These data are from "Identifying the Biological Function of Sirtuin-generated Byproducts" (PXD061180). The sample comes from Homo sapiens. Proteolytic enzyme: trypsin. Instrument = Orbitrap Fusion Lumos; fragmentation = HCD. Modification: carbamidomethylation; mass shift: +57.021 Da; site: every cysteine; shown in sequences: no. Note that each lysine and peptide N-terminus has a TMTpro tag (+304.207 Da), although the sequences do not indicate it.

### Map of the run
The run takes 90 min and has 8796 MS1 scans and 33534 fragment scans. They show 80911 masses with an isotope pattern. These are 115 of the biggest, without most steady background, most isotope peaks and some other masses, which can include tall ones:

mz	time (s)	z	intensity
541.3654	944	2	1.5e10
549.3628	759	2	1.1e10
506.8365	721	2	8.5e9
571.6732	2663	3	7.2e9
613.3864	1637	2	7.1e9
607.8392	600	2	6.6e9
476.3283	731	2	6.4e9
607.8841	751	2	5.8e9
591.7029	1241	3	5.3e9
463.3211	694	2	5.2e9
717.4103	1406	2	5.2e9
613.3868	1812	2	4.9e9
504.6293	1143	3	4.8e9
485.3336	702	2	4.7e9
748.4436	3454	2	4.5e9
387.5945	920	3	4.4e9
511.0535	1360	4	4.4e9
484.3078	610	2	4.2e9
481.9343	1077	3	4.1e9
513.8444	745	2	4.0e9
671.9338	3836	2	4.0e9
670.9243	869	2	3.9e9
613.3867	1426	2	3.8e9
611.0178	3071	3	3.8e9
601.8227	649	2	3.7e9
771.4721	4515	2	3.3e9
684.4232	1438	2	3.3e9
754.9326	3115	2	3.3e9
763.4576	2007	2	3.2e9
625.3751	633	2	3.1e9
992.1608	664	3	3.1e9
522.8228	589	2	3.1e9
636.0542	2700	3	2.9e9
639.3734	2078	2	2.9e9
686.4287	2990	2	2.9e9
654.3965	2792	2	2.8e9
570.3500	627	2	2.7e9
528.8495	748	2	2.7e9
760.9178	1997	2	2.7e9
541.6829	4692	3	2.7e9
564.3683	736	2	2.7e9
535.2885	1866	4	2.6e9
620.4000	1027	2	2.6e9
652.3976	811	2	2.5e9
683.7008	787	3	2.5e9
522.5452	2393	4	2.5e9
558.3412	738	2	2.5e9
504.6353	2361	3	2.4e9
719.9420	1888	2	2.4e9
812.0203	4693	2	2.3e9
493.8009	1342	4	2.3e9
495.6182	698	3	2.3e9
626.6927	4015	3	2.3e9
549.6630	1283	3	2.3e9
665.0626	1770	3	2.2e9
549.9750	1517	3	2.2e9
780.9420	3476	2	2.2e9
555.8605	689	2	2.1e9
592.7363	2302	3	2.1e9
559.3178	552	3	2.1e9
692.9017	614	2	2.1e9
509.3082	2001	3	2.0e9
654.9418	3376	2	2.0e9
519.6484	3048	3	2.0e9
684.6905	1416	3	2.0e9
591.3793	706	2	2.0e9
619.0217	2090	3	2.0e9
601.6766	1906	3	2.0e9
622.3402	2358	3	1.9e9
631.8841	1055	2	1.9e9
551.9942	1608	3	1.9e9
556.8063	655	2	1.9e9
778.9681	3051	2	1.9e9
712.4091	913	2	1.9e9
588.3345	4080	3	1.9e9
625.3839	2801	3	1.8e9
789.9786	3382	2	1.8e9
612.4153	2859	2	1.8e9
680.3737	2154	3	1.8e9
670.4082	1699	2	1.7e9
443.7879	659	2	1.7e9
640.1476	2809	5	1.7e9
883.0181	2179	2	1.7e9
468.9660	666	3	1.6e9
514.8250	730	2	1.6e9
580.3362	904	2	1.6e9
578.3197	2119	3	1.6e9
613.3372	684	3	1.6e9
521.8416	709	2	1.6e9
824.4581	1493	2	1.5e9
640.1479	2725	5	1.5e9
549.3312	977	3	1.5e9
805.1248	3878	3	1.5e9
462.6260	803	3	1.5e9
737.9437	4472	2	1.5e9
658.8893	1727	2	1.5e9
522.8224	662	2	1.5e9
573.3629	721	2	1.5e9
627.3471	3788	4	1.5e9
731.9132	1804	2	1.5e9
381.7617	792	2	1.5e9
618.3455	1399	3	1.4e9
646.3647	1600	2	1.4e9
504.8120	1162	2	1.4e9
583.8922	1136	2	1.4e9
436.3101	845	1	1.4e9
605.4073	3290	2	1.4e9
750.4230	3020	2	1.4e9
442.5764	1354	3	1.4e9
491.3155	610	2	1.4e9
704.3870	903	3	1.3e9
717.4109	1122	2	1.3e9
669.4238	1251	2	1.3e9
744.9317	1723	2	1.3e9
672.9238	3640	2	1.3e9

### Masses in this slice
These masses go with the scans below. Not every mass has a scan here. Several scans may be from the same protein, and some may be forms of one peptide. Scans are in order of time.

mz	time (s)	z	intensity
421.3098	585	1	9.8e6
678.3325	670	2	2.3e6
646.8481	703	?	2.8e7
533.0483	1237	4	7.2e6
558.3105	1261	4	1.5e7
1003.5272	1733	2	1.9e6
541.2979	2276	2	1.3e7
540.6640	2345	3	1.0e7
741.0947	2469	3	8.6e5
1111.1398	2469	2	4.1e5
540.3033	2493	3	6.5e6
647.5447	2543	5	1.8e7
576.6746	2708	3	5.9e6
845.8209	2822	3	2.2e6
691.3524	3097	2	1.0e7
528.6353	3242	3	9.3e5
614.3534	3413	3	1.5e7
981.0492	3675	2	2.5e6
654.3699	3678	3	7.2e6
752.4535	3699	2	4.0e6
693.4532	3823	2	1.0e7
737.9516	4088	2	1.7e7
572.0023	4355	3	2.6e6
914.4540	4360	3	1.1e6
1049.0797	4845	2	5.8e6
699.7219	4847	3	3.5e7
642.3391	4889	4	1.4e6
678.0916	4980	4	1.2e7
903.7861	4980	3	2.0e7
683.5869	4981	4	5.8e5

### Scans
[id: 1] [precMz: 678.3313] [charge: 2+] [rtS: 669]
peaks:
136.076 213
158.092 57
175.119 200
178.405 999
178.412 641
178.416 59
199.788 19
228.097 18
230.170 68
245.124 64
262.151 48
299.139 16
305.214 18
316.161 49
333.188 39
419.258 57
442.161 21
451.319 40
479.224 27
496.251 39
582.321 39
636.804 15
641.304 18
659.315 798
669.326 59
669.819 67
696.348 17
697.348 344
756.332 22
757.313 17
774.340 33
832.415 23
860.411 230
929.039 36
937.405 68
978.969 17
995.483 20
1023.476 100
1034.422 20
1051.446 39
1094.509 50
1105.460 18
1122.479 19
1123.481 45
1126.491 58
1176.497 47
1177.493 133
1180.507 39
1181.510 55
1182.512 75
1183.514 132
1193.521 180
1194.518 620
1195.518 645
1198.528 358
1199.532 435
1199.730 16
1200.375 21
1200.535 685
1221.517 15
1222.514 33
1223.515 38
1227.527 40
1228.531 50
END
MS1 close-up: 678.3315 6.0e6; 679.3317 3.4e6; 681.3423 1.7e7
ID: NYDYYASR [0.99]
Source protein: 3'(2'),5'-bisphosphate nucleotidase 1 (BPNT1, O95861)
Fragment matches: 659.315 -> y5 | 697.348 -> b3 | 860.411 -> b4 | 136.076 -> imm Y | 175.119 -> y1 | 1023.476 -> b5 | 937.405 -> y7 | 669.819 -> parent-NH3^2+ | 245.124 -> y2-NH3 | 669.326 -> parent-H2O^2+ | 419.258 -> b1 | 158.092 -> y1-NH3 | 1094.509 -> b6 | 316.161 -> y3-NH3 | 262.151 -> y2 | 582.321 -> b2 | 496.251 -> y4 | 333.188 -> y3 | 774.340 -> y6 | 479.224 -> y4-NH3 | 832.415 -> a4 | 756.332 -> y6-H2O | 442.161 -> YDY internal | 995.483 -> a5 | 641.304 -> y5-H2O | 305.214 -> cleaved tag | 757.313 -> y6-NH3

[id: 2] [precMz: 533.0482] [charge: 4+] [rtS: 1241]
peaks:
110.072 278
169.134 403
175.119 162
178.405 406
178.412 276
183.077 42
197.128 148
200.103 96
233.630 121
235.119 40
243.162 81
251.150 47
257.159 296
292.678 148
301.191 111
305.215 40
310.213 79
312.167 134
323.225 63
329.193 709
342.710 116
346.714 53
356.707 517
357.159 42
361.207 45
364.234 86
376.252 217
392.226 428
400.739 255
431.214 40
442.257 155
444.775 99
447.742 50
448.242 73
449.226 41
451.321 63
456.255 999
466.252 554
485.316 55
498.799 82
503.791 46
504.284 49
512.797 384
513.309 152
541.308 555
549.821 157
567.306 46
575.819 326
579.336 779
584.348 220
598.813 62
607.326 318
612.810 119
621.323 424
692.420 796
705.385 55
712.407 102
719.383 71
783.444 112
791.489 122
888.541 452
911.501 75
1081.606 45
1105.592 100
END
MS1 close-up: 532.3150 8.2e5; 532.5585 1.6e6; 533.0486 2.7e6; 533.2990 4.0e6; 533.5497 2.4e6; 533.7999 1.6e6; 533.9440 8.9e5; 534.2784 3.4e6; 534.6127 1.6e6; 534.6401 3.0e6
ID: AHAQAQLGCPVIIHPGR [0.99]
Source protein: N-acetyltaurine hydrolase (PTER, Q96BW5)
Fragment matches: 456.255 -> b6^2+ | 692.420 -> y6 | 579.336 -> y5 | 329.193 -> y3 | 541.308 -> b8^2+ | 466.252 -> y4 | 356.707 -> b4^2+ | 888.541 -> y8 | 392.226 -> b5^2+ | 621.323 -> b9^2+ | 169.134 -> PV-CO internal | 512.797 -> b7^2+ | 257.159 -> b2^2+ | 110.072 -> imm H | 584.348 -> b3 | 376.252 -> b1 | 175.119 -> y1 | 513.309 -> b2 | 197.128 -> PV internal | 292.678 -> b3^2+ | 312.167 -> y3-NH3 | 791.489 -> y7 | 233.630 -> y4^2+ | 612.810 -> b9-NH3^2+ | 783.444 -> b5 | 712.407 -> b4 | 1105.592 -> y10 | 444.775 -> y8^2+ | 200.103 -> AQ internal | 364.234 -> IIH internal | 310.213 -> PVI internal | 911.501 -> b6 | 448.242 -> y4-H2O | 719.383 -> b11^2+ | 485.316 -> a2 | 346.714 -> y6^2+ | 447.742 -> b6-NH3^2+ | 504.284 -> b7-NH3^2+ | 251.150 -> IH internal | 503.791 -> b7-H2O^2+ | 1081.606 -> b8 | 357.159 -> CPV internal | 449.226 -> y4-NH3 | 305.215 -> cleaved tag | 235.119 -> HP internal

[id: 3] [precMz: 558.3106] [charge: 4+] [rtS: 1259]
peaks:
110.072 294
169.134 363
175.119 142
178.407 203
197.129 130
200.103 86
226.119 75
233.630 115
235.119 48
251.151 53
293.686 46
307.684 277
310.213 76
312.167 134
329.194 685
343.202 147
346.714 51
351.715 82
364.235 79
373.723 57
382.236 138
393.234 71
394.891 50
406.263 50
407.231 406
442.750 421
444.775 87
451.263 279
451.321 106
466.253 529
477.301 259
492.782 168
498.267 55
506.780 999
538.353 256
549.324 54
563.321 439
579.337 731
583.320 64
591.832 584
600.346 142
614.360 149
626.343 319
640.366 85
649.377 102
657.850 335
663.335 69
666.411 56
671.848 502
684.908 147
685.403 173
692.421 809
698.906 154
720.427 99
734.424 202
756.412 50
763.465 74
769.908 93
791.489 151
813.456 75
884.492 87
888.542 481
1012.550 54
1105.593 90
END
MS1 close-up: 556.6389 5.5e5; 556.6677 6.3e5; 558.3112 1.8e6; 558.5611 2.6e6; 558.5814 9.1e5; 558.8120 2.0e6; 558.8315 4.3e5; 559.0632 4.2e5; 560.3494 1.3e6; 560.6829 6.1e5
Compared with scan 2, this peptide measures about 101.05 Da heavier. Shared peaks include scan 2's y4^2+, y5, y6, y6^2+, y7, y8, y8^2+ and y10. Shifted by that mass, divided by the ion's charge: scan 2's b1 to 477.301 (b2 here), b2 to 614.360 (b3 here), b2^2+ to 307.684 (b3^2+ here), b3 to 685.403 (b4 here), b3^2+ to 343.202 (b4^2+ here).
ID: TAHAQAQLGCPVIIHPGR [0.99]
Source protein: N-acetyltaurine hydrolase (PTER, Q96BW5)
Fragment matches: 506.780 -> b7^2+ | 692.421 -> y6 | 579.337 -> y5 | 329.194 -> y3 | 591.832 -> b9^2+ | 466.253 -> y4 | 671.848 -> b10^2+ | 888.542 -> y8 | 563.321 -> b8^2+ | 442.750 -> b6^2+ | 407.231 -> b5^2+ | 169.134 -> PV-CO internal | 110.072 -> imm H | 307.684 -> b3^2+ | 477.301 -> b2 | 685.403 -> b4 | 791.489 -> y7 | 614.360 -> b3 | 343.202 -> b4^2+ | 175.119 -> y1 | 312.167 -> y3-NH3 | 197.129 -> PV internal | 233.630 -> y4^2+ | 769.908 -> b12^2+ | 1105.593 -> y10 | 884.492 -> b6 | 444.775 -> y8^2+ | 200.103 -> AQ internal | 364.235 -> IIH internal | 310.213 -> PVI internal | 813.456 -> b5 | 663.335 -> b10-NH3^2+ | 583.320 -> b9-NH3^2+ | 498.267 -> b7-NH3^2+ | 1012.550 -> b7 | 251.151 -> IH internal | 346.714 -> y6^2+ | 406.263 -> b1 | 235.119 -> HP internal

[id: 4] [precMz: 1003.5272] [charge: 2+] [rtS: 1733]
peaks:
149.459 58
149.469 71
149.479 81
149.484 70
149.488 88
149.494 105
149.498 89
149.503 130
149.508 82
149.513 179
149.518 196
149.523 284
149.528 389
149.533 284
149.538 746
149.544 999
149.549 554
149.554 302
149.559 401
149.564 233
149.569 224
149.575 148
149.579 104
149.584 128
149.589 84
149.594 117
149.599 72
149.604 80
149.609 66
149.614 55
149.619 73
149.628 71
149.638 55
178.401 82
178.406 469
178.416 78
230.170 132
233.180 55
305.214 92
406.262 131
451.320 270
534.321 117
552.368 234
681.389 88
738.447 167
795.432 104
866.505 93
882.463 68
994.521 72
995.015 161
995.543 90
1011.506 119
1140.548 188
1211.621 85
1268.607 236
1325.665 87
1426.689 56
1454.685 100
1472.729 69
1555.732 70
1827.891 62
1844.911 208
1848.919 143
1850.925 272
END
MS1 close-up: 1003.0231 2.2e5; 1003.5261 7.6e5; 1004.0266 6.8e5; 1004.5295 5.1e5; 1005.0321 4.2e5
ID: TQFNSEEQWTK [0.99]
Source protein: Beclin-1 (BECN1, Q14457)
Fragment matches: 451.320 -> y1 | 1268.607 -> b8 | 552.368 -> y2 | 1140.548 -> b7 | 738.447 -> y3 | 995.015 -> parent-NH3^2+ | 406.262 -> b1 | 1011.506 -> b6 | 534.321 -> b2 | 795.432 -> b4 | 1454.685 -> b9 | 866.505 -> y4 | 305.214 -> cleaved tag | 995.543 -> y5 | 681.389 -> b3 | 1325.665 -> y8 | 1211.621 -> y7 | 994.521 -> parent-H2O^2+ | 1555.732 -> b10 | 1472.729 -> y9 | 882.463 -> b5 | 1426.689 -> a9

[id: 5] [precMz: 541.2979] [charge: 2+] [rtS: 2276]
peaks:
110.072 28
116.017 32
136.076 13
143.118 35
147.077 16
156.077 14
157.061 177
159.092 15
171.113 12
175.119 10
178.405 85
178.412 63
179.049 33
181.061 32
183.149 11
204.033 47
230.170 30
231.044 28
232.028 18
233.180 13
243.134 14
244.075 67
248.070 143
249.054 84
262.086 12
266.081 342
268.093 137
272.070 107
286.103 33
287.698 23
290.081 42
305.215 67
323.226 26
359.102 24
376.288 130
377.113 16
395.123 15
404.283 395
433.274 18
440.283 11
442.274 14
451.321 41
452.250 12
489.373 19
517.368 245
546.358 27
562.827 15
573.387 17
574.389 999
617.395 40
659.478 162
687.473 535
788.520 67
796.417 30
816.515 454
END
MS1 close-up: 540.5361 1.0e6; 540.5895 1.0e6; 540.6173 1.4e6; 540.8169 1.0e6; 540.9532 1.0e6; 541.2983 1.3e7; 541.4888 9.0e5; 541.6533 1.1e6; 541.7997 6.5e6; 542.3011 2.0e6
ID: VIGIECS [0.95]
Source protein: Protein arginine N-methyltransferase 1 (PRMT1, Q99873)
Fragment matches: 574.389 -> b3 | 687.473 -> b4 | 816.515 -> b5 | 404.283 -> b1 | 266.081 -> y2 | 517.368 -> b2 | 659.478 -> a4 | 248.070 -> y2-H2O | 376.288 -> a1 | 272.070 -> EC-H2O internal | 305.215 -> cleaved tag | 788.520 -> a5 | 290.081 -> EC internal | 143.118 -> IG-CO internal | 489.373 -> a2 | 377.113 -> y3-H2O | 395.123 -> y3 | 243.134 -> IE internal | 262.086 -> EC-CO internal | 171.113 -> IG internal

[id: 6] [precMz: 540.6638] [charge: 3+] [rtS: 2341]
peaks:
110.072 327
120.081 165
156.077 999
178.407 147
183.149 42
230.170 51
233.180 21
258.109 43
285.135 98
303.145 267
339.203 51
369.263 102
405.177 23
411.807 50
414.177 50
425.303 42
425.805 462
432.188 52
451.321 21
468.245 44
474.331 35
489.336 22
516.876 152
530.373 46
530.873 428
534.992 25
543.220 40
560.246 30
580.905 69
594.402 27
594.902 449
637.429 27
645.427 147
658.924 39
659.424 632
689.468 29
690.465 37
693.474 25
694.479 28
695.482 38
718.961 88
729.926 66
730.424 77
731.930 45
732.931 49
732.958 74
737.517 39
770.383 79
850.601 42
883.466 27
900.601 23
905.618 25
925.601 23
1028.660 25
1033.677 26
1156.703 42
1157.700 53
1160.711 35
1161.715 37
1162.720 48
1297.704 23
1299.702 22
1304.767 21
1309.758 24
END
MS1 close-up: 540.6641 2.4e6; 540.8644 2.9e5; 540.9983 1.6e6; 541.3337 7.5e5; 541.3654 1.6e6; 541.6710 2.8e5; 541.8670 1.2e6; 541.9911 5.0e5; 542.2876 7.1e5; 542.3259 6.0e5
ID: KLPIQEFH [0.99]
Source protein: Flap endonuclease 1 (FEN1, P39748)
Fragment matches: 156.077 -> y1 | 659.424 -> b6^2+ | 425.805 -> b2^2+ | 594.902 -> b5^2+ | 530.873 -> b4^2+ | 110.072 -> imm H | 303.145 -> y2 | 120.081 -> imm F | 369.263 -> b1^2+ | 285.135 -> y2-H2O | 770.383 -> y6 | 732.958 -> b7^2+ | 432.188 -> y3 | 339.203 -> PIQ internal | 414.177 -> y3-H2O | 468.245 -> PIQE internal | 258.109 -> QE internal | 850.601 -> b2 | 543.220 -> y4-NH3 | 737.517 -> b1 | 474.331 -> b3^2+ | 560.246 -> y4 | 883.466 -> y7 | 534.992 -> parent-NH3^3+ | 405.177 -> QEF internal

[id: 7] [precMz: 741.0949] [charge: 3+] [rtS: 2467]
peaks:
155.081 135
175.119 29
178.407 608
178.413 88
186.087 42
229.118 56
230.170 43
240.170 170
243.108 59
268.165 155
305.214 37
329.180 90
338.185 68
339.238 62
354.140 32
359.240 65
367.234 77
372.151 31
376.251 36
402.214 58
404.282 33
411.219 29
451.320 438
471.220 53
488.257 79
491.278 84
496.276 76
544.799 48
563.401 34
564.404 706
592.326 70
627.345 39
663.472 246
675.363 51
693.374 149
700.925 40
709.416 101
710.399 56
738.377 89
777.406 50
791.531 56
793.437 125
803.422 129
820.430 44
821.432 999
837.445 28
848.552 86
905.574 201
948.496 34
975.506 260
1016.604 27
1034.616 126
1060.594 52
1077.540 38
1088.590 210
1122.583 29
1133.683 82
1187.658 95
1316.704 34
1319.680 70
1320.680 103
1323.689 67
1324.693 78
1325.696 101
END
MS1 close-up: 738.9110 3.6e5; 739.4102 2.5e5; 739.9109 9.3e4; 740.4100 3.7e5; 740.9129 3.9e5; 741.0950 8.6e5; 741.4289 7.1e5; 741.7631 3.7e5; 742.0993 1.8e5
ID: AN(+0.98)TTQPGIVEGGQVLK [0.99]
Source protein: Integrin alpha-V (ITGAV, P06756)
Fragment matches: 821.432 -> b5 | 564.404 -> y2 | 451.320 -> y1 | 975.506 -> b7 | 663.472 -> y3 | 1088.590 -> b8 | 905.574 -> y6 | 268.165 -> PGI internal | 693.374 -> b4 | 155.081 -> PG internal | 803.422 -> b5-H2O | 1034.616 -> y7 | 793.437 -> a5 | 1187.658 -> b9 | 848.552 -> y5 | 491.278 -> b2 | 1133.683 -> y8 | 367.234 -> PGIV internal | 496.276 -> PGIVE internal | 592.326 -> b3 | 243.108 -> GGQ internal | 229.118 -> VE internal | 791.531 -> y4 | 1060.594 -> a8 | 675.363 -> b4-H2O | 186.087 -> GQ internal | 700.925 -> y11^2+ | 305.214 -> cleaved tag | 376.251 -> b1 | 1316.704 -> b10 | 372.151 -> EGGQ internal | 1016.604 -> y7-H2O

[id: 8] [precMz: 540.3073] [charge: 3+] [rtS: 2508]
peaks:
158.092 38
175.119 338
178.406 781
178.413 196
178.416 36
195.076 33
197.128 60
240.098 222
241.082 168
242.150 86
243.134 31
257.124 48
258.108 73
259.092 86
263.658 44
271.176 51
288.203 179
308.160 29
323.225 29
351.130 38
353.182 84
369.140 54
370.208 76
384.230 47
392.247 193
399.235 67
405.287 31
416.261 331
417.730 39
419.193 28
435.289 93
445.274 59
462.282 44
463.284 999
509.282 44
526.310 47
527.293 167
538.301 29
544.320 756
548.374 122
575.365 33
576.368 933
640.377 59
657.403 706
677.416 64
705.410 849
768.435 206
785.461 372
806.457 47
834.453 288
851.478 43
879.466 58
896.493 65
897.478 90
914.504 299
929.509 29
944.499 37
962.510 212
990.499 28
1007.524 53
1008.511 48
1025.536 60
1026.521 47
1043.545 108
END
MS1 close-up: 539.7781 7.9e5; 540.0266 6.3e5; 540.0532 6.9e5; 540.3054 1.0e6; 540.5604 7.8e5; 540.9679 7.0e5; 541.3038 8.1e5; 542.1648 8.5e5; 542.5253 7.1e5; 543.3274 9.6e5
ID: SALEEQLQQIR [0.99]
Source protein: Keratin, type I cytoskeletal 10 (KRT10, P13645) (or a close relative), a common contaminant
Fragment matches: 463.284 -> b2 | 576.368 -> b3 | 705.410 -> b4 | 544.320 -> y4 | 657.403 -> y5 | 785.461 -> y6 | 175.119 -> y1 | 416.261 -> y3 | 914.504 -> y7 | 834.453 -> b5 | 240.098 -> EQ-H2O internal | 962.510 -> b6 | 768.435 -> y6-NH3 | 392.247 -> b1 | 288.203 -> y2 | 241.082 -> EE-H2O internal | 527.293 -> y4-NH3 | 548.374 -> a3 | 1043.545 -> y8 | 435.289 -> a2 | 897.478 -> y7-NH3 | 259.092 -> EE internal | 242.150 -> QL internal | 370.208 -> QLQ internal | 258.108 -> EQ internal | 399.235 -> y3-NH3 | 896.493 -> y7-H2O | 677.416 -> a4 | 1025.536 -> y8-H2O | 445.274 -> b2-H2O | 640.377 -> y5-NH3 | 271.176 -> y2-NH3 | 257.124 -> QQ internal | 526.310 -> y4-H2O | 1026.521 -> y8-NH3 | 806.457 -> a5 | 158.092 -> y1-NH3 | 944.499 -> b6-H2O | 243.134 -> LE internal

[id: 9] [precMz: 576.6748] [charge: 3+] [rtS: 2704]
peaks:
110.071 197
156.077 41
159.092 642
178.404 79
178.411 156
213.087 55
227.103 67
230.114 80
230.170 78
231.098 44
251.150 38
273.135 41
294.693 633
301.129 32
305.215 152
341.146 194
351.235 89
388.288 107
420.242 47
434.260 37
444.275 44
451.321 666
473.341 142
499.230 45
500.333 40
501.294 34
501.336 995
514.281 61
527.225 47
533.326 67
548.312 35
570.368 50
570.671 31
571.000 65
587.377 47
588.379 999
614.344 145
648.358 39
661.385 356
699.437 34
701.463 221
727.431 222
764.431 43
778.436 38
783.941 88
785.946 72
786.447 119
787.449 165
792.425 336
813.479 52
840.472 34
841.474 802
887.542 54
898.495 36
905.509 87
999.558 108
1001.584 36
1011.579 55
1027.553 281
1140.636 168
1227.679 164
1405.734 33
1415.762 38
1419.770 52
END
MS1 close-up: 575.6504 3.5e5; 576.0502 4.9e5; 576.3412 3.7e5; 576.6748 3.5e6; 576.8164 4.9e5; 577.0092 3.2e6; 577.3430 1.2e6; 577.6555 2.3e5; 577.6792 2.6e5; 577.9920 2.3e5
ID: PVPENWLHK [0.99]
Source protein: Flap endonuclease 1 (FEN1, P39748)
Fragment matches: 588.379 -> y2 | 501.336 -> b2 | 841.474 -> b5 | 451.321 -> y1 | 159.092 -> imm W | 294.693 -> y2^2+ | 1027.553 -> b6 | 727.431 -> b4 | 701.463 -> y3 | 110.071 -> imm H | 341.146 -> PEN internal | 1140.636 -> b7 | 1227.679 -> y7 | 305.215 -> cleaved tag | 614.344 -> y7^2+ | 473.341 -> a2 | 999.558 -> a6 | 351.235 -> y3^2+ | 227.103 -> PE internal | 571.000 -> parent-NH3^3+ | 887.542 -> y4 | 813.479 -> a5 | 570.368 -> y2-H2O | 527.225 -> PENW internal | 444.275 -> y4^2+ | 273.135 -> NW-CO internal | 251.150 -> LH internal | 1001.584 -> y5 | 501.294 -> y5^2+ | 699.437 -> a4 | 301.129 -> NW internal | 570.671 -> parent-H2O^3+

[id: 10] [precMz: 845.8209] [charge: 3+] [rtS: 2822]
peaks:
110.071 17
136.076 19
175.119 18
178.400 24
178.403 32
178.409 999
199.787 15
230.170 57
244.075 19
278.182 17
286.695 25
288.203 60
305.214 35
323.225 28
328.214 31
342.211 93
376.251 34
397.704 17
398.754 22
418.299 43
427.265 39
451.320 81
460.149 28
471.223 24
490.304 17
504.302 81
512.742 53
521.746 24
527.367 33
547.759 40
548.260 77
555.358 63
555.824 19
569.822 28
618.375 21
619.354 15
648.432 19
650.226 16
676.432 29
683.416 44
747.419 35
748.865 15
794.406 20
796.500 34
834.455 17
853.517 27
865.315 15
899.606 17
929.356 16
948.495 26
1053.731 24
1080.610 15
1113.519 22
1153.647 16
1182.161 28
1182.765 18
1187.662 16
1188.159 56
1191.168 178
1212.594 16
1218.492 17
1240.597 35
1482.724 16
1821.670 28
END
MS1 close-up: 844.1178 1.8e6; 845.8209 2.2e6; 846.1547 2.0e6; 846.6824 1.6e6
ID: ALEESNYELEGKIK [0.90]
Source protein: Keratin, type I cytoskeletal 10 (KRT10, P13645) (or a close relative), a common contaminant
Fragment matches: 451.320 -> y1 | 747.419 -> b4 | 305.214 -> cleaved tag | 1240.597 -> b8 | 376.251 -> b1 | 527.367 -> y4^2+ | 948.495 -> b6 | 1053.731 -> y4 | 618.375 -> b3 | 136.076 -> imm Y | 648.432 -> y6^2+ | 1182.765 -> y5 | 834.455 -> b5 | 1482.724 -> b10 | 1080.610 -> y13^2+

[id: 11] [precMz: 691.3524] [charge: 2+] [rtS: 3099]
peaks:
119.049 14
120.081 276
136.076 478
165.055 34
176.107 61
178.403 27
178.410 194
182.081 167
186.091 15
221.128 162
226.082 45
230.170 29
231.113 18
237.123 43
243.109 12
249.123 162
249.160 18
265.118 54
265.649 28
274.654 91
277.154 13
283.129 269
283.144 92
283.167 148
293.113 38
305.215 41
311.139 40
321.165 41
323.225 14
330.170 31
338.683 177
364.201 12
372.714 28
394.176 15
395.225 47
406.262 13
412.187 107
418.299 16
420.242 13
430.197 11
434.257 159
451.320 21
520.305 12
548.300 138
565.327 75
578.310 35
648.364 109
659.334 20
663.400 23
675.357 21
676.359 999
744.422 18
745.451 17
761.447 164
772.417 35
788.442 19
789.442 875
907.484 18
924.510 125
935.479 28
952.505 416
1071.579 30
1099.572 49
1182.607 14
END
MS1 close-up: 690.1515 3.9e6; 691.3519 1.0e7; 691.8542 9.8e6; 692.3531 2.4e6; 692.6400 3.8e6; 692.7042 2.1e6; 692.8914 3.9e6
ID: ENQLYFTY [0.99]
Source protein: Transmembrane 9 superfamily member 4 (TM9SF4, Q92544)
Fragment matches: 676.359 -> b3 | 789.442 -> b4 | 136.076 -> imm Y | 952.505 -> b5 | 120.081 -> imm F | 283.129 -> y2 | 182.081 -> y1 | 761.447 -> a4 | 249.123 -> FT internal | 221.128 -> FT-CO internal | 434.257 -> b1 | 548.300 -> b2 | 924.510 -> a5 | 648.364 -> a3 | 412.187 -> y3-H2O | 283.144 -> YF-CO internal | 265.118 -> y2-H2O | 1099.572 -> b6 | 305.215 -> cleaved tag | 311.139 -> YF internal | 772.417 -> b4-NH3 | 1071.579 -> a6 | 935.479 -> b5-NH3 | 659.334 -> b3-NH3 | 249.160 -> LY-CO internal | 231.113 -> FT-H2O internal | 1182.607 -> b7-H2O | 277.154 -> LY internal | 406.262 -> a1 | 243.109 -> NQ internal | 520.305 -> a2 | 430.197 -> y3

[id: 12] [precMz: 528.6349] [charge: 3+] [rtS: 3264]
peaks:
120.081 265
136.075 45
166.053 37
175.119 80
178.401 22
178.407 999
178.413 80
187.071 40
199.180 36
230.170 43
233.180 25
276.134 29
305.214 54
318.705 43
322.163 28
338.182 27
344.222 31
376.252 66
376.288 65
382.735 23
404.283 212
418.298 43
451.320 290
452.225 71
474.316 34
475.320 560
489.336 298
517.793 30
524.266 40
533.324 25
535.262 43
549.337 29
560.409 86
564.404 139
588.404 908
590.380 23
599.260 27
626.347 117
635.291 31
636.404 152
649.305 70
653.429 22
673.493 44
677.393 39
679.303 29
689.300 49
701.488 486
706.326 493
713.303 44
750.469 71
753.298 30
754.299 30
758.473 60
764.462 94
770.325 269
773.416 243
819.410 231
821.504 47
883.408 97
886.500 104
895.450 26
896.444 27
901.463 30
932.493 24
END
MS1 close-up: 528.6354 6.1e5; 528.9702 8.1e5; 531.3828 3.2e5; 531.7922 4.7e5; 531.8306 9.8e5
ID: VALLIGNM(+15.99)NYR [0.99]
Source protein: Mucosa-associated lymphoid tissue lymphoma translocation protein 1 (MALT1, Q9UDY8)
Fragment matches: 588.404 -> b3 | 475.320 -> b2 | 706.326 -> y6-CH4SO | 701.488 -> b4 | 770.325 -> y6 | 819.410 -> y7-CH4SO | 404.283 -> b1 | 883.408 -> y7 | 560.409 -> a3 | 175.119 -> y1 | 452.225 -> y3 | 649.305 -> y5-CH4SO | 376.288 -> a1 | 305.214 -> cleaved tag | 136.075 -> imm Y | 713.303 -> y5 | 673.493 -> a4 | 535.262 -> y4-CH4SO | 753.298 -> y6-NH3 | 599.260 -> y4 | 338.182 -> y2 | 932.493 -> y8-CH4SO

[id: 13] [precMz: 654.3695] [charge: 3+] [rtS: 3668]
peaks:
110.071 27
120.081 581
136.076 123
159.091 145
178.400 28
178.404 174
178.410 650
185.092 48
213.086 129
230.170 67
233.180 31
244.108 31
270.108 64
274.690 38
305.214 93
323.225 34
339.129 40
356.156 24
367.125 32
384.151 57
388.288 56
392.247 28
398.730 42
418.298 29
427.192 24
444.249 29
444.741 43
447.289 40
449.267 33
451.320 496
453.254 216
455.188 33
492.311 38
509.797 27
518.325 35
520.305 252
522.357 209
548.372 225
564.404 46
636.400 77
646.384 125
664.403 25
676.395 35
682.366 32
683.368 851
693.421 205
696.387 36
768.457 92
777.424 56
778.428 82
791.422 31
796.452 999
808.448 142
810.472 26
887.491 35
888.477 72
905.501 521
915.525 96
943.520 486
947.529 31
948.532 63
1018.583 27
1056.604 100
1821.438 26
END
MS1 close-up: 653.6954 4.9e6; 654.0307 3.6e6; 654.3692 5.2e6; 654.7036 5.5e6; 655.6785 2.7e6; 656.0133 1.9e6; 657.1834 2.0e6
ID: SGAYLFLPDGNAK [0.99]
Source protein: Alpha-mannosidase 2 (MAN2A1, Q16706)
Fragment matches: 796.452 -> b5 | 683.368 -> b4 | 120.081 -> imm F | 905.501 -> y6 | 451.320 -> y1 | 943.520 -> b6 | 520.305 -> b3 | 453.254 -> y6^2+ | 522.357 -> y2 | 693.421 -> y4 | 808.448 -> y5 | 213.086 -> PD internal | 136.076 -> imm Y | 1056.604 -> b7 | 915.525 -> a6 | 305.214 -> cleaved tag | 768.457 -> a5 | 636.400 -> y3 | 888.477 -> y6-NH3 | 270.108 -> PDG internal | 384.151 -> PDGN internal | 185.092 -> PD-CO internal | 444.741 -> y6-NH3^2+ | 492.311 -> a3 | 676.395 -> y4-NH3 | 887.491 -> y6-H2O | 449.267 -> b2 | 455.188 -> PDGNA internal | 791.422 -> y5-NH3 | 444.249 -> y6-H2O^2+ | 392.247 -> b1 | 1018.583 -> y7 | 509.797 -> y7^2+

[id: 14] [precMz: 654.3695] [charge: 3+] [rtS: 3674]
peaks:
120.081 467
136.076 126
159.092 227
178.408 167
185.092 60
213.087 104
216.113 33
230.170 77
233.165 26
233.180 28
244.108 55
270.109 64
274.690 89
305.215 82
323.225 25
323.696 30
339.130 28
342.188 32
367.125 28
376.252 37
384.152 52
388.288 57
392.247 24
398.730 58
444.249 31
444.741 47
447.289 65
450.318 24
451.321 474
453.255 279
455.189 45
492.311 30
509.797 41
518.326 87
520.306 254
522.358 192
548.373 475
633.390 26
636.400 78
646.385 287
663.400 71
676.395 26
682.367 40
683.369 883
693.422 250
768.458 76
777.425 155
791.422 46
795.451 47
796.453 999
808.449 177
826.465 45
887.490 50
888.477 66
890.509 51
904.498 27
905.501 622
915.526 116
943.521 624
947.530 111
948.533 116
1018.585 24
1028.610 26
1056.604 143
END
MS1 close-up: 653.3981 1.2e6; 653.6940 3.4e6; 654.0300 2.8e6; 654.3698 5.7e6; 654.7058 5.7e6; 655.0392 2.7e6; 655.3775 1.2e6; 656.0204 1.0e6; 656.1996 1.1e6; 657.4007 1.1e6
Same precursor as scan 13 and at about the same time. The peaks in common include that scan's y2, y3, y4, y5, y6, y6^2+, y7 and y7^2+.
ID: SGAYLFLPDGNAK [0.99]
Source protein: Alpha-mannosidase 2 (MAN2A1, Q16706)
Fragment matches: 796.453 -> b5 | 683.369 -> b4 | 943.521 -> b6 | 905.501 -> y6 | 451.321 -> y1 | 120.081 -> imm F | 453.255 -> y6^2+ | 520.306 -> b3 | 693.422 -> y4 | 522.358 -> y2 | 808.449 -> y5 | 1056.604 -> b7 | 136.076 -> imm Y | 915.526 -> a6 | 213.087 -> PD internal | 305.215 -> cleaved tag | 636.400 -> y3 | 768.458 -> a5 | 888.477 -> y6-NH3 | 270.109 -> PDG internal | 185.092 -> PD-CO internal | 384.152 -> PDGN internal | 887.490 -> y6-H2O | 444.741 -> y6-NH3^2+ | 791.422 -> y5-NH3 | 455.189 -> PDGNA internal | 509.797 -> y7^2+ | 444.249 -> y6-H2O^2+ | 492.311 -> a3 | 1028.610 -> a7 | 676.395 -> y4-NH3 | 392.247 -> b1 | 1018.585 -> y7

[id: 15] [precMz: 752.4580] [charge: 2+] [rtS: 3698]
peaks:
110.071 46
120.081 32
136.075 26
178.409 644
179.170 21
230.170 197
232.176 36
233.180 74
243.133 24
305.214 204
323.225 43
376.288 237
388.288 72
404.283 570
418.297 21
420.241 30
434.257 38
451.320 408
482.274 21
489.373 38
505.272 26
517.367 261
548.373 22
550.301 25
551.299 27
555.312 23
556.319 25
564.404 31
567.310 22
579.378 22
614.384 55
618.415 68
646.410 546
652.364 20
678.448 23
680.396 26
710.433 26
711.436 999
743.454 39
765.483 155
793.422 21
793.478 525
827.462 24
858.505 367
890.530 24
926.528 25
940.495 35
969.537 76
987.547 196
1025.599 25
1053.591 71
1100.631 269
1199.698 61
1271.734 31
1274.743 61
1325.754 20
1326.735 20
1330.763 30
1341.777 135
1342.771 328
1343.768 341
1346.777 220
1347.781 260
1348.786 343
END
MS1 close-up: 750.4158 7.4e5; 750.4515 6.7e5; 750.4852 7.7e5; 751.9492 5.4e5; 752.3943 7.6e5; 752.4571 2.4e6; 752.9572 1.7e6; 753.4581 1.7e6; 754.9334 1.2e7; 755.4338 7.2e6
ID: VIEFPYK [0.99]
Source protein: Integrin alpha-V (ITGAV, P06756)
Fragment matches: 711.436 -> y3 | 404.283 -> b1 | 646.410 -> b3 | 793.478 -> b4 | 451.320 -> y1 | 858.505 -> y4 | 1100.631 -> y6 | 517.367 -> b2 | 376.288 -> a1 | 305.214 -> cleaved tag | 987.547 -> y5 | 765.483 -> a4 | 969.537 -> y5-H2O | 1053.591 -> b6 | 618.415 -> a3 | 614.384 -> y2 | 743.454 -> parent-H2O^2+ | 489.373 -> a2 | 120.081 -> imm F | 136.075 -> imm Y | 1025.599 -> a6 | 243.133 -> IE internal | 890.530 -> b5

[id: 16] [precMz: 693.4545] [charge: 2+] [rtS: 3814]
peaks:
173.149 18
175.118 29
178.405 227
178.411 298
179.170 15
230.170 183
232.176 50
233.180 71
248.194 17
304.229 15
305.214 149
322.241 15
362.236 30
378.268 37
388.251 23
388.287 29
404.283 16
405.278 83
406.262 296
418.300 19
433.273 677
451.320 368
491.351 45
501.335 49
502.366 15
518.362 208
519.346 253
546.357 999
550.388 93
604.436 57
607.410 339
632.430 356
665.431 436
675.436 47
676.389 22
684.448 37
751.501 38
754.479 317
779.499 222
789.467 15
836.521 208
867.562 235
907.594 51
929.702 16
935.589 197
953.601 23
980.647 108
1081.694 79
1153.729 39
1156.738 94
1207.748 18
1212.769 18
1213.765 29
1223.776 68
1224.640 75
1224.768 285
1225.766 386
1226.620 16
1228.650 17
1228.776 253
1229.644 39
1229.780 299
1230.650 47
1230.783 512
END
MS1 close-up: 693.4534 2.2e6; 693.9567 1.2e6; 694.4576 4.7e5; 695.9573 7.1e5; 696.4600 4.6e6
ID: TILFGVK [0.99]
Source protein: Endoplasmic reticulum transmembrane helix translocase (ATP13A1, Q9HD20)
Fragment matches: 451.320 -> y1 | 632.430 -> b3 | 607.410 -> y3 | 754.479 -> y4 | 406.262 -> b1 | 519.346 -> b2 | 867.562 -> y5 | 779.499 -> b4 | 836.521 -> b5 | 935.589 -> b6 | 305.214 -> cleaved tag | 980.647 -> y6 | 550.388 -> y2 | 604.436 -> a3 | 907.594 -> a6 | 501.335 -> b2-H2O | 491.351 -> a2 | 751.501 -> a4 | 684.448 -> parent-H2O^2+ | 378.268 -> a1

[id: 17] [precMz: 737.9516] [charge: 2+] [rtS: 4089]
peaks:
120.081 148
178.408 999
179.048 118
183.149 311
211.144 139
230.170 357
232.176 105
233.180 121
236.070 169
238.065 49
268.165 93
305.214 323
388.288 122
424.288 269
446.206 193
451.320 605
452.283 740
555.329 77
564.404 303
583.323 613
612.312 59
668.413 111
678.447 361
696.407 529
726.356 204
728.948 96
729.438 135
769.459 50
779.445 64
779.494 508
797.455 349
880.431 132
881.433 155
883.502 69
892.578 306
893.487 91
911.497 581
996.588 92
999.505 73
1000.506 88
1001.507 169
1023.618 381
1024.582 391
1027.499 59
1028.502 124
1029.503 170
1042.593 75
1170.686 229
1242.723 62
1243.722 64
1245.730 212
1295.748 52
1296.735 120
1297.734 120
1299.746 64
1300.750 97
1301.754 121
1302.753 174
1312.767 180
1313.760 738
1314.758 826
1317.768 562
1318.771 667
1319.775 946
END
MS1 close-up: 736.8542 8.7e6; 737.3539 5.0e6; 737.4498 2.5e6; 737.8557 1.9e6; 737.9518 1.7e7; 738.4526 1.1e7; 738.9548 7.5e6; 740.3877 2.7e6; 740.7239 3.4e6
ID: FMLTNLK [0.99]
Source protein: Beclin-1 (BECN1, Q14457)
Fragment matches: 452.283 -> b1 | 583.323 -> b2 | 451.320 -> y1 | 911.497 -> b5 | 696.407 -> b3 | 779.494 -> y4 | 1024.582 -> b6 | 1023.618 -> y6 | 678.447 -> y3 | 797.455 -> b4 | 305.214 -> cleaved tag | 892.578 -> y5 | 564.404 -> y2 | 424.288 -> a1 | 120.081 -> imm F | 729.438 -> parent-NH3^2+ | 668.413 -> a3 | 728.948 -> parent-H2O^2+ | 996.588 -> a6 | 893.487 -> b5-H2O | 555.329 -> a2 | 883.502 -> a5 | 779.445 -> b4-H2O | 769.459 -> a4

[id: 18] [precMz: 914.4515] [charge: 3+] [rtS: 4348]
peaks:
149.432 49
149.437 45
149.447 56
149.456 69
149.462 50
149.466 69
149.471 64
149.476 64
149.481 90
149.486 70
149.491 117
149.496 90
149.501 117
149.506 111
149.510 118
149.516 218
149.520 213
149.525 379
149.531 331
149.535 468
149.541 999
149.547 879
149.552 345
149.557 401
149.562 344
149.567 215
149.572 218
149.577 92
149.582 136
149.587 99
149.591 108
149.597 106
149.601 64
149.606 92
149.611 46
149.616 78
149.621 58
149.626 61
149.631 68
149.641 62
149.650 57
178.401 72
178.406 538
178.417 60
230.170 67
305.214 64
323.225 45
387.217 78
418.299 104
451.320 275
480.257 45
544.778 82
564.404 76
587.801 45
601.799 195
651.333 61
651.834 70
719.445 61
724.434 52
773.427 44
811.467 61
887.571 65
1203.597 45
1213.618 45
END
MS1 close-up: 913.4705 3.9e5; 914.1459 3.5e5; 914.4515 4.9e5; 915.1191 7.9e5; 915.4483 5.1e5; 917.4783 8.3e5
ID: IHW(+31.99)WENVYGFDM(+15.99)SCIK [0.40]
Source protein: Protein arginine N-methyltransferase 1 (PRMT1, Q99873), if the peptide is right
Fragment matches: 451.320 -> y1 | 601.799 -> b6^2+ | 418.299 -> b1 | 544.778 -> b5^2+ | 387.217 -> b3^2+ | 564.404 -> y2 | 651.834 -> b7^2+ iso1 | 305.214 -> cleaved tag | 651.333 -> b7^2+ | 811.467 -> y4 | 724.434 -> y3 | 480.257 -> b4^2+ | 1213.618 -> y8-CH4SO | 773.427 -> b3

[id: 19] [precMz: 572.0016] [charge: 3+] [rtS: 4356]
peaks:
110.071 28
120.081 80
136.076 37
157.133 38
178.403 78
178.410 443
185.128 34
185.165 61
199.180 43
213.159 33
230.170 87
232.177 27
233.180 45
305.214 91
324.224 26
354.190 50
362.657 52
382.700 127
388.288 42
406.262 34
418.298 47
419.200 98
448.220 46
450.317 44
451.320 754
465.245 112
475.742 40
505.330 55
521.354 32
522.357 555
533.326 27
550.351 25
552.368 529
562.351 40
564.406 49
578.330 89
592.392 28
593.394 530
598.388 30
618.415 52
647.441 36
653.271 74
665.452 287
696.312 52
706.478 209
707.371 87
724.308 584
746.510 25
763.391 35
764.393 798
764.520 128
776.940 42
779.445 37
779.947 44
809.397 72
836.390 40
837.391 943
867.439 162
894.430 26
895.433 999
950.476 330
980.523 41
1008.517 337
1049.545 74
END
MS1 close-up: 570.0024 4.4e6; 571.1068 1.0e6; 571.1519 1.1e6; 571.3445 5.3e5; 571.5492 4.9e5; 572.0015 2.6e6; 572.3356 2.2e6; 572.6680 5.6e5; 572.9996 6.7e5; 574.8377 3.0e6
ID: CLEGMILAAK [0.99]
Source protein: Formin-binding protein 1-like (FNBP1L, Q5T0N5)
Fragment matches: 895.433 -> b5 | 764.393 -> b4 | 451.320 -> y1 | 522.357 -> y2 | 593.394 -> y3 | 1008.517 -> b6 | 706.478 -> y4 | 867.439 -> a5 | 465.245 -> b1 | 305.214 -> cleaved tag | 578.330 -> b2 | 707.371 -> b3 | 505.330 -> y2-NH3 | 980.523 -> a6 | 157.133 -> LA-CO internal | 185.128 -> LA internal

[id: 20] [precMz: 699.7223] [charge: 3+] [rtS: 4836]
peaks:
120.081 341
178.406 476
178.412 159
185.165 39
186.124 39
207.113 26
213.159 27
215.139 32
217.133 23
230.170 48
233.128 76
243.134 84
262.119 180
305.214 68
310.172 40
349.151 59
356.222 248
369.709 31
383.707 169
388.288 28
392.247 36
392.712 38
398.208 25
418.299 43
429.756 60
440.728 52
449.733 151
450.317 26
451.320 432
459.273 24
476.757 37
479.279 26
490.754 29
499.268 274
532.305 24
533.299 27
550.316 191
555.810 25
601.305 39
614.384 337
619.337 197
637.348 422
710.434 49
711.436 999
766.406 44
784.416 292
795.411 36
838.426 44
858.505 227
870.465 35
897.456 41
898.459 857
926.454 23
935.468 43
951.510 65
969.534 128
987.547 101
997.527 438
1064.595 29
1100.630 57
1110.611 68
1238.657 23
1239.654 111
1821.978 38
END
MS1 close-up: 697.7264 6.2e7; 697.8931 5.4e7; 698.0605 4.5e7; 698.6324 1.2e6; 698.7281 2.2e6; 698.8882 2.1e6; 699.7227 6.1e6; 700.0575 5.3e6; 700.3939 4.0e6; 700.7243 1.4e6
Against scan 15, this peptide measures about 593.24 Da heavier. The peaks in common include scan 15's y1, y2, y3, y4, y5 and y6. Shifted by that mass: that scan's b1 to 997.527 (b7 here), b2 to 1110.611 (b8 here), b3 to 1239.654 (b9 here).
ID: SSASFNVIEFPYK [0.99]
Source protein: Integrin alpha-V (ITGAV, P06756)
Fragment matches: 711.436 -> y3 | 898.459 -> b6 | 997.527 -> b7 | 451.320 -> y1 | 637.348 -> b4 | 120.081 -> imm F | 614.384 -> y2 | 784.416 -> b5 | 356.222 -> y3^2+ | 858.505 -> y4 | 619.337 -> b4-H2O | 550.316 -> b3 | 262.119 -> FN internal | 969.534 -> y5-H2O | 1239.654 -> b9 | 987.547 -> y5 | 243.134 -> IE internal | 1110.611 -> b8 | 305.214 -> cleaved tag | 429.756 -> y4^2+ | 349.151 -> SFN internal | 1100.630 -> y6 | 766.406 -> b5-H2O | 185.165 -> VI-CO internal | 392.247 -> b1 | 870.465 -> a6 | 215.139 -> IE-CO internal | 213.159 -> VI internal | 479.279 -> b2 | 532.305 -> b3-H2O

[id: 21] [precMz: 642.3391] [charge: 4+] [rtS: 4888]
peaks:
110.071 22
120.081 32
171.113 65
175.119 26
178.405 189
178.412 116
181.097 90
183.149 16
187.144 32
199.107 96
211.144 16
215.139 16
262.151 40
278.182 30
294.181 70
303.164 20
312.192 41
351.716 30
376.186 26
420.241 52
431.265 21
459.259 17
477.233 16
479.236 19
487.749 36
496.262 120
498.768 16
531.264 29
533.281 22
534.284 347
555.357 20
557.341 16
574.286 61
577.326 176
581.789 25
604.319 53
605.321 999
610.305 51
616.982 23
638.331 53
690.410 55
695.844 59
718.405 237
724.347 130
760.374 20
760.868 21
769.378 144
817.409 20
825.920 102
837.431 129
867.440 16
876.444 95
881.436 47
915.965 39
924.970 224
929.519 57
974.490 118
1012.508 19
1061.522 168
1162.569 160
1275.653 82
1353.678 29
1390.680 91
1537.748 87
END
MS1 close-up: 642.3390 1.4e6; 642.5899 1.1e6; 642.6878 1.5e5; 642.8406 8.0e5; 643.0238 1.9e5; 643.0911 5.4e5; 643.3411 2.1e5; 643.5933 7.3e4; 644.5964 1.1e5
ID: DNAIPTIFDLTSHLNNPHSR [0.99]
Source protein: 52 kDa repressor of the inhibitor of the protein kinase (THAP12, O43422)
Fragment matches: 605.321 -> b3 | 534.284 -> b2 | 718.405 -> b4 | 924.970 -> y16^2+ | 577.326 -> a3 | 1061.522 -> y9 | 1162.569 -> y10 | 769.378 -> y13^2+ | 724.347 -> y6 | 837.431 -> y7 | 496.262 -> y4 | 974.490 -> y8 | 825.920 -> y14^2+ | 199.107 -> PT internal | 876.444 -> y15^2+ | 1390.680 -> y12 | 181.097 -> PT-H2O internal | 1537.748 -> y13 | 1275.653 -> y11 | 294.181 -> IPT-H2O internal | 171.113 -> PT-CO internal | 574.286 -> PTIFD internal | 695.844 -> y12^2+ | 690.410 -> a4 | 638.331 -> y11^2+ | 420.241 -> b1 | 610.305 -> y5 | 312.192 -> IPT internal | 262.151 -> y2 | 915.965 -> y16-H2O^2+ | 487.749 -> y8^2+ | 120.081 -> imm F | 187.144 -> TI-CO internal | 531.264 -> y9^2+ | 175.119 -> y1 | 376.186 -> IFD internal | 581.789 -> y10^2+ | 616.982 -> y16^3+ | 110.071 -> imm H | 760.868 -> y13-NH3^2+ | 760.374 -> y13-H2O^2+ | 817.409 -> y14-NH3^2+ | 479.236 -> y4-NH3 | 459.259 -> PTIF internal | 211.144 -> IP internal | 867.440 -> y15-H2O^2+ | 477.233 -> TIFD internal | 183.149 -> IP-CO internal | 215.139 -> TI internal

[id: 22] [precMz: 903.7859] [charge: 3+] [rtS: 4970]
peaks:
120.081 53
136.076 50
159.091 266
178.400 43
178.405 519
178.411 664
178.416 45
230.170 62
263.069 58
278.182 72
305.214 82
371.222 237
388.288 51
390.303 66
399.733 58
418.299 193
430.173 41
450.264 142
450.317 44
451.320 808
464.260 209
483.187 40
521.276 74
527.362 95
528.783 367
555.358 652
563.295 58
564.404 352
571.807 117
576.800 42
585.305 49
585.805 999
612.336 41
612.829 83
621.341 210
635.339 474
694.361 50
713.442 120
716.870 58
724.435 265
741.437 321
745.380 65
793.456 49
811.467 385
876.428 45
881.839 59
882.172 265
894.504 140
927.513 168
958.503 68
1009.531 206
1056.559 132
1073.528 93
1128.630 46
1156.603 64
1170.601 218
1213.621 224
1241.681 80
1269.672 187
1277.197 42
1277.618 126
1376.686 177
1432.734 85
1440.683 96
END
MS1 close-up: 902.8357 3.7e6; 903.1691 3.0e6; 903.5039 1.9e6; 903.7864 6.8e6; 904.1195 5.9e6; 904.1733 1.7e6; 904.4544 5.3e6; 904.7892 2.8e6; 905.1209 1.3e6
ID: IHWWENVYGFDM(+15.99)SCIK [0.99]
Source protein: Protein arginine N-methyltransferase 1 (PRMT1, Q99873)
Fragment matches: 585.805 -> b6^2+ | 451.320 -> y1 | 555.358 -> b2 | 635.339 -> b7^2+ | 811.467 -> y4 | 528.783 -> b5^2+ | 564.404 -> y2 | 741.437 -> b3 | 159.091 -> imm W | 724.435 -> y3 | 371.222 -> b3^2+ | 1213.621 -> y8-CH4SO | 1170.601 -> b6 | 464.260 -> b4^2+ | 1009.531 -> y6-CH4SO | 418.299 -> b1 | 1269.672 -> b7 | 1376.686 -> y9-CH4SO | 927.513 -> b4 | 894.504 -> y5-CH4SO | 1056.559 -> b5 | 1277.618 -> y8 | 713.442 -> a3 | 1440.683 -> y9 | 527.362 -> a2 | 1073.528 -> y6 | 1432.734 -> b8 | 305.214 -> cleaved tag | 1241.681 -> a7 | 278.182 -> b2^2+ | 958.503 -> y5 | 390.303 -> a1 | 745.380 -> b9^2+ | 1156.603 -> y7-CH4SO | 263.069 -> DM(+15.99) internal | 716.870 -> b8^2+ | 120.081 -> imm F | 136.076 -> imm Y | 793.456 -> y4-H2O | 876.428 -> b11^2+ | 576.800 -> b6-H2O^2+ | 430.173 -> WEN internal | 483.187 -> YGFD internal

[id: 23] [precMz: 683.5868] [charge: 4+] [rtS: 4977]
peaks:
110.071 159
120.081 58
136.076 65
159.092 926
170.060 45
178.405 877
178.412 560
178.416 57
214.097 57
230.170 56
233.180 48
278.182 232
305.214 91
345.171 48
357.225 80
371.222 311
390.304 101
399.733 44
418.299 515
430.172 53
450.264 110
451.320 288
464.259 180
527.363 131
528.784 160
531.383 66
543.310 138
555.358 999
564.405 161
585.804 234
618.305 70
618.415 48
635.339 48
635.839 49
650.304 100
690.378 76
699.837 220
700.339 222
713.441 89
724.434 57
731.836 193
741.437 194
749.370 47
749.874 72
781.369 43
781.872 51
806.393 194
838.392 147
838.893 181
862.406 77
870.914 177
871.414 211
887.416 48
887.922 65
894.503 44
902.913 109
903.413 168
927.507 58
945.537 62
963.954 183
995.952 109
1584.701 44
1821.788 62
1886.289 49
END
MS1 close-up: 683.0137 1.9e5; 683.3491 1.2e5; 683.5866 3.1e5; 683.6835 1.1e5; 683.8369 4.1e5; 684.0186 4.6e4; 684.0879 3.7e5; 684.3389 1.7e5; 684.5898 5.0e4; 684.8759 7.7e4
Compared with scan 22, the neutral mass is about 21.98 Da heavier. The peaks in common include that scan's b3^2+, b4^2+, b5^2+, b6^2+, b7^2+, y1, y2 and y3. Shifted by that mass, divided by the ion's charge: scan 22's b11^2+ to 887.416.
ID: IHWWENVYGFDM(+15.99)SCIK with a sodium ion in place of a proton (+21.982 Da) (unlocalised) [0.90]
Source protein: Protein arginine N-methyltransferase 1 (PRMT1, Q99873)
Fragment matches: 555.358 -> b2 | 159.092 -> imm W | 418.299 -> b1 | 371.222 -> b3^2+ | 451.320 -> y1 | 585.804 -> b6^2+ | 278.182 -> b2^2+ | 700.339 -> y9-CH4SO^2+ iso1 | 699.837 -> y9-CH4SO^2+ | 871.414 -> y12-CH4SO^2+ iso1 | 806.393 -> y11-CH4SO^2+ | 741.437 -> b3 | 731.836 -> y9^2+ | 963.954 -> y13-CH4SO^2+ | 838.893 -> y11^2+ iso1 | 464.259 -> b4^2+ | 870.914 -> y12-CH4SO^2+ | 903.413 -> y12^2+ iso1 | 564.405 -> y2 | 528.784 -> b5^2+ | 110.071 -> imm H | 838.392 -> y11^2+ | 527.363 -> a2 | 902.913 -> y12^2+ | 995.952 -> y13^2+ | 390.304 -> a1 | 650.304 -> y8^2+ | 305.214 -> cleaved tag | 713.441 -> a3 | 749.874 -> y10-CH4SO^2+ iso1 | 618.305 -> y8-CH4SO^2+ | 887.922 -> b11^2+ iso1 | 136.076 -> imm Y | 120.081 -> imm F | 724.434 -> y3 | 430.172 -> WEN internal | 781.872 -> y10^2+ iso1 | 635.839 -> b7^2+ iso1 | 887.416 -> b11^2+ | 635.339 -> b7^2+ | 749.370 -> y10-CH4SO^2+ | 894.503 -> y5-CH4SO | 781.369 -> y10^2+

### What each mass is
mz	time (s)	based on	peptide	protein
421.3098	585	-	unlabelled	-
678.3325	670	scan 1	NYDYYASR	BPNT1
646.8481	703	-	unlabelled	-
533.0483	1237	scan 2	AHAQAQLGCPVIIHPGR	PTER
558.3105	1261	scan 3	TAHAQAQLGCPVIIHPGR	PTER
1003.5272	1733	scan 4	TQFNSEEQWTK	BECN1
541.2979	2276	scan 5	VIGIECS	PRMT1
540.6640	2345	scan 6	KLPIQEFH	FEN1
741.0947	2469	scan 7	AN(+0.98)TTQPGIVEGGQVLK	ITGAV
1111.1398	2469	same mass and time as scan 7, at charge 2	AN(+0.98)TTQPGIVEGGQVLK	ITGAV
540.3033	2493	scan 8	SALEEQLQQIR	KRT10 (or a close relative), a contaminant
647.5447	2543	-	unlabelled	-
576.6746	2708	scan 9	PVPENWLHK	FEN1
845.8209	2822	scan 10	ALEESNYELEGKIK	KRT10 (or a close relative), a contaminant
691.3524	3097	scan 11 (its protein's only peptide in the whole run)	ENQLYFTY	TM9SF4 (rests on one peptide)
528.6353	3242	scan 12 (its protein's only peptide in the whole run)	VALLIGNM(+15.99)NYR	MALT1 (rests on one peptide)
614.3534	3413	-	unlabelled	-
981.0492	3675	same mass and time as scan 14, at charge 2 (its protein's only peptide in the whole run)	SGAYLFLPDGNAK	MAN2A1 (rests on one peptide)
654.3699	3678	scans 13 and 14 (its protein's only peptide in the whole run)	SGAYLFLPDGNAK	MAN2A1 (rests on one peptide)
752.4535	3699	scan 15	VIEFPYK	ITGAV
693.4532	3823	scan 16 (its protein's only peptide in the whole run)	TILFGVK	ATP13A1 (rests on one peptide)
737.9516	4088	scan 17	FMLTNLK	BECN1
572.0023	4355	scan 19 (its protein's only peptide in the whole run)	CLEGMILAAK	FNBP1L (rests on one peptide)
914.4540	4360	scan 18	IHW(+31.99)WENVYGFDM(+15.99)SCIK (only a guess)	PRMT1, if the peptide is right
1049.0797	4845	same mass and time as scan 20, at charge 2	SSASFNVIEFPYK	ITGAV
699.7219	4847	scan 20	SSASFNVIEFPYK	ITGAV
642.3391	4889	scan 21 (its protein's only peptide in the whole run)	DNAIPTIFDLTSHLNNPHSR	THAP12 (rests on one peptide)
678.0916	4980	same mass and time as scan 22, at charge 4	IHWWENVYGFDM(+15.99)SCIK	PRMT1
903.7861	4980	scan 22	IHWWENVYGFDM(+15.99)SCIK	PRMT1
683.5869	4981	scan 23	IHWWENVYGFDM(+15.99)SCIK and a sodium ion in place of a proton (+21.982 Da), position not fixed by the fragments	PRMT1

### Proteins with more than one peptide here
- Scans 2 and 3: 2 peptides of N-acetyltaurine hydrolase (PTER, Q96BW5). These scans cover residues 187-204 of its 349 residues.
- Scans 4 and 17: 2 peptides of Beclin-1 (BECN1, Q14457). These scans cover residues 417-427 and 431-437 of its 450 residues.
- Scans 5, 22 and 23: 2 peptides of Protein arginine N-methyltransferase 1 (PRMT1, Q99873). These scans cover residues 114-120 and 213-228 of its 371 residues. Scan 18 may belong here too.
- Scans 6 and 9: 2 peptides of Flap endonuclease 1 (FEN1, P39748). These scans cover residues 201-208 and 269-277 of its 380 residues.
- Scans 7, 15 and 20: 3 peptides of Integrin alpha-V (ITGAV, P06756). These scans cover residues 73-88 and 952-964 of its 1048 residues.
- Scans 8 and 10: 2 peptides of Keratin, type I cytoskeletal 10 (KRT10, P13645), a common contaminant. These scans cover residues 166-179 and 412-422 of its 584 residues.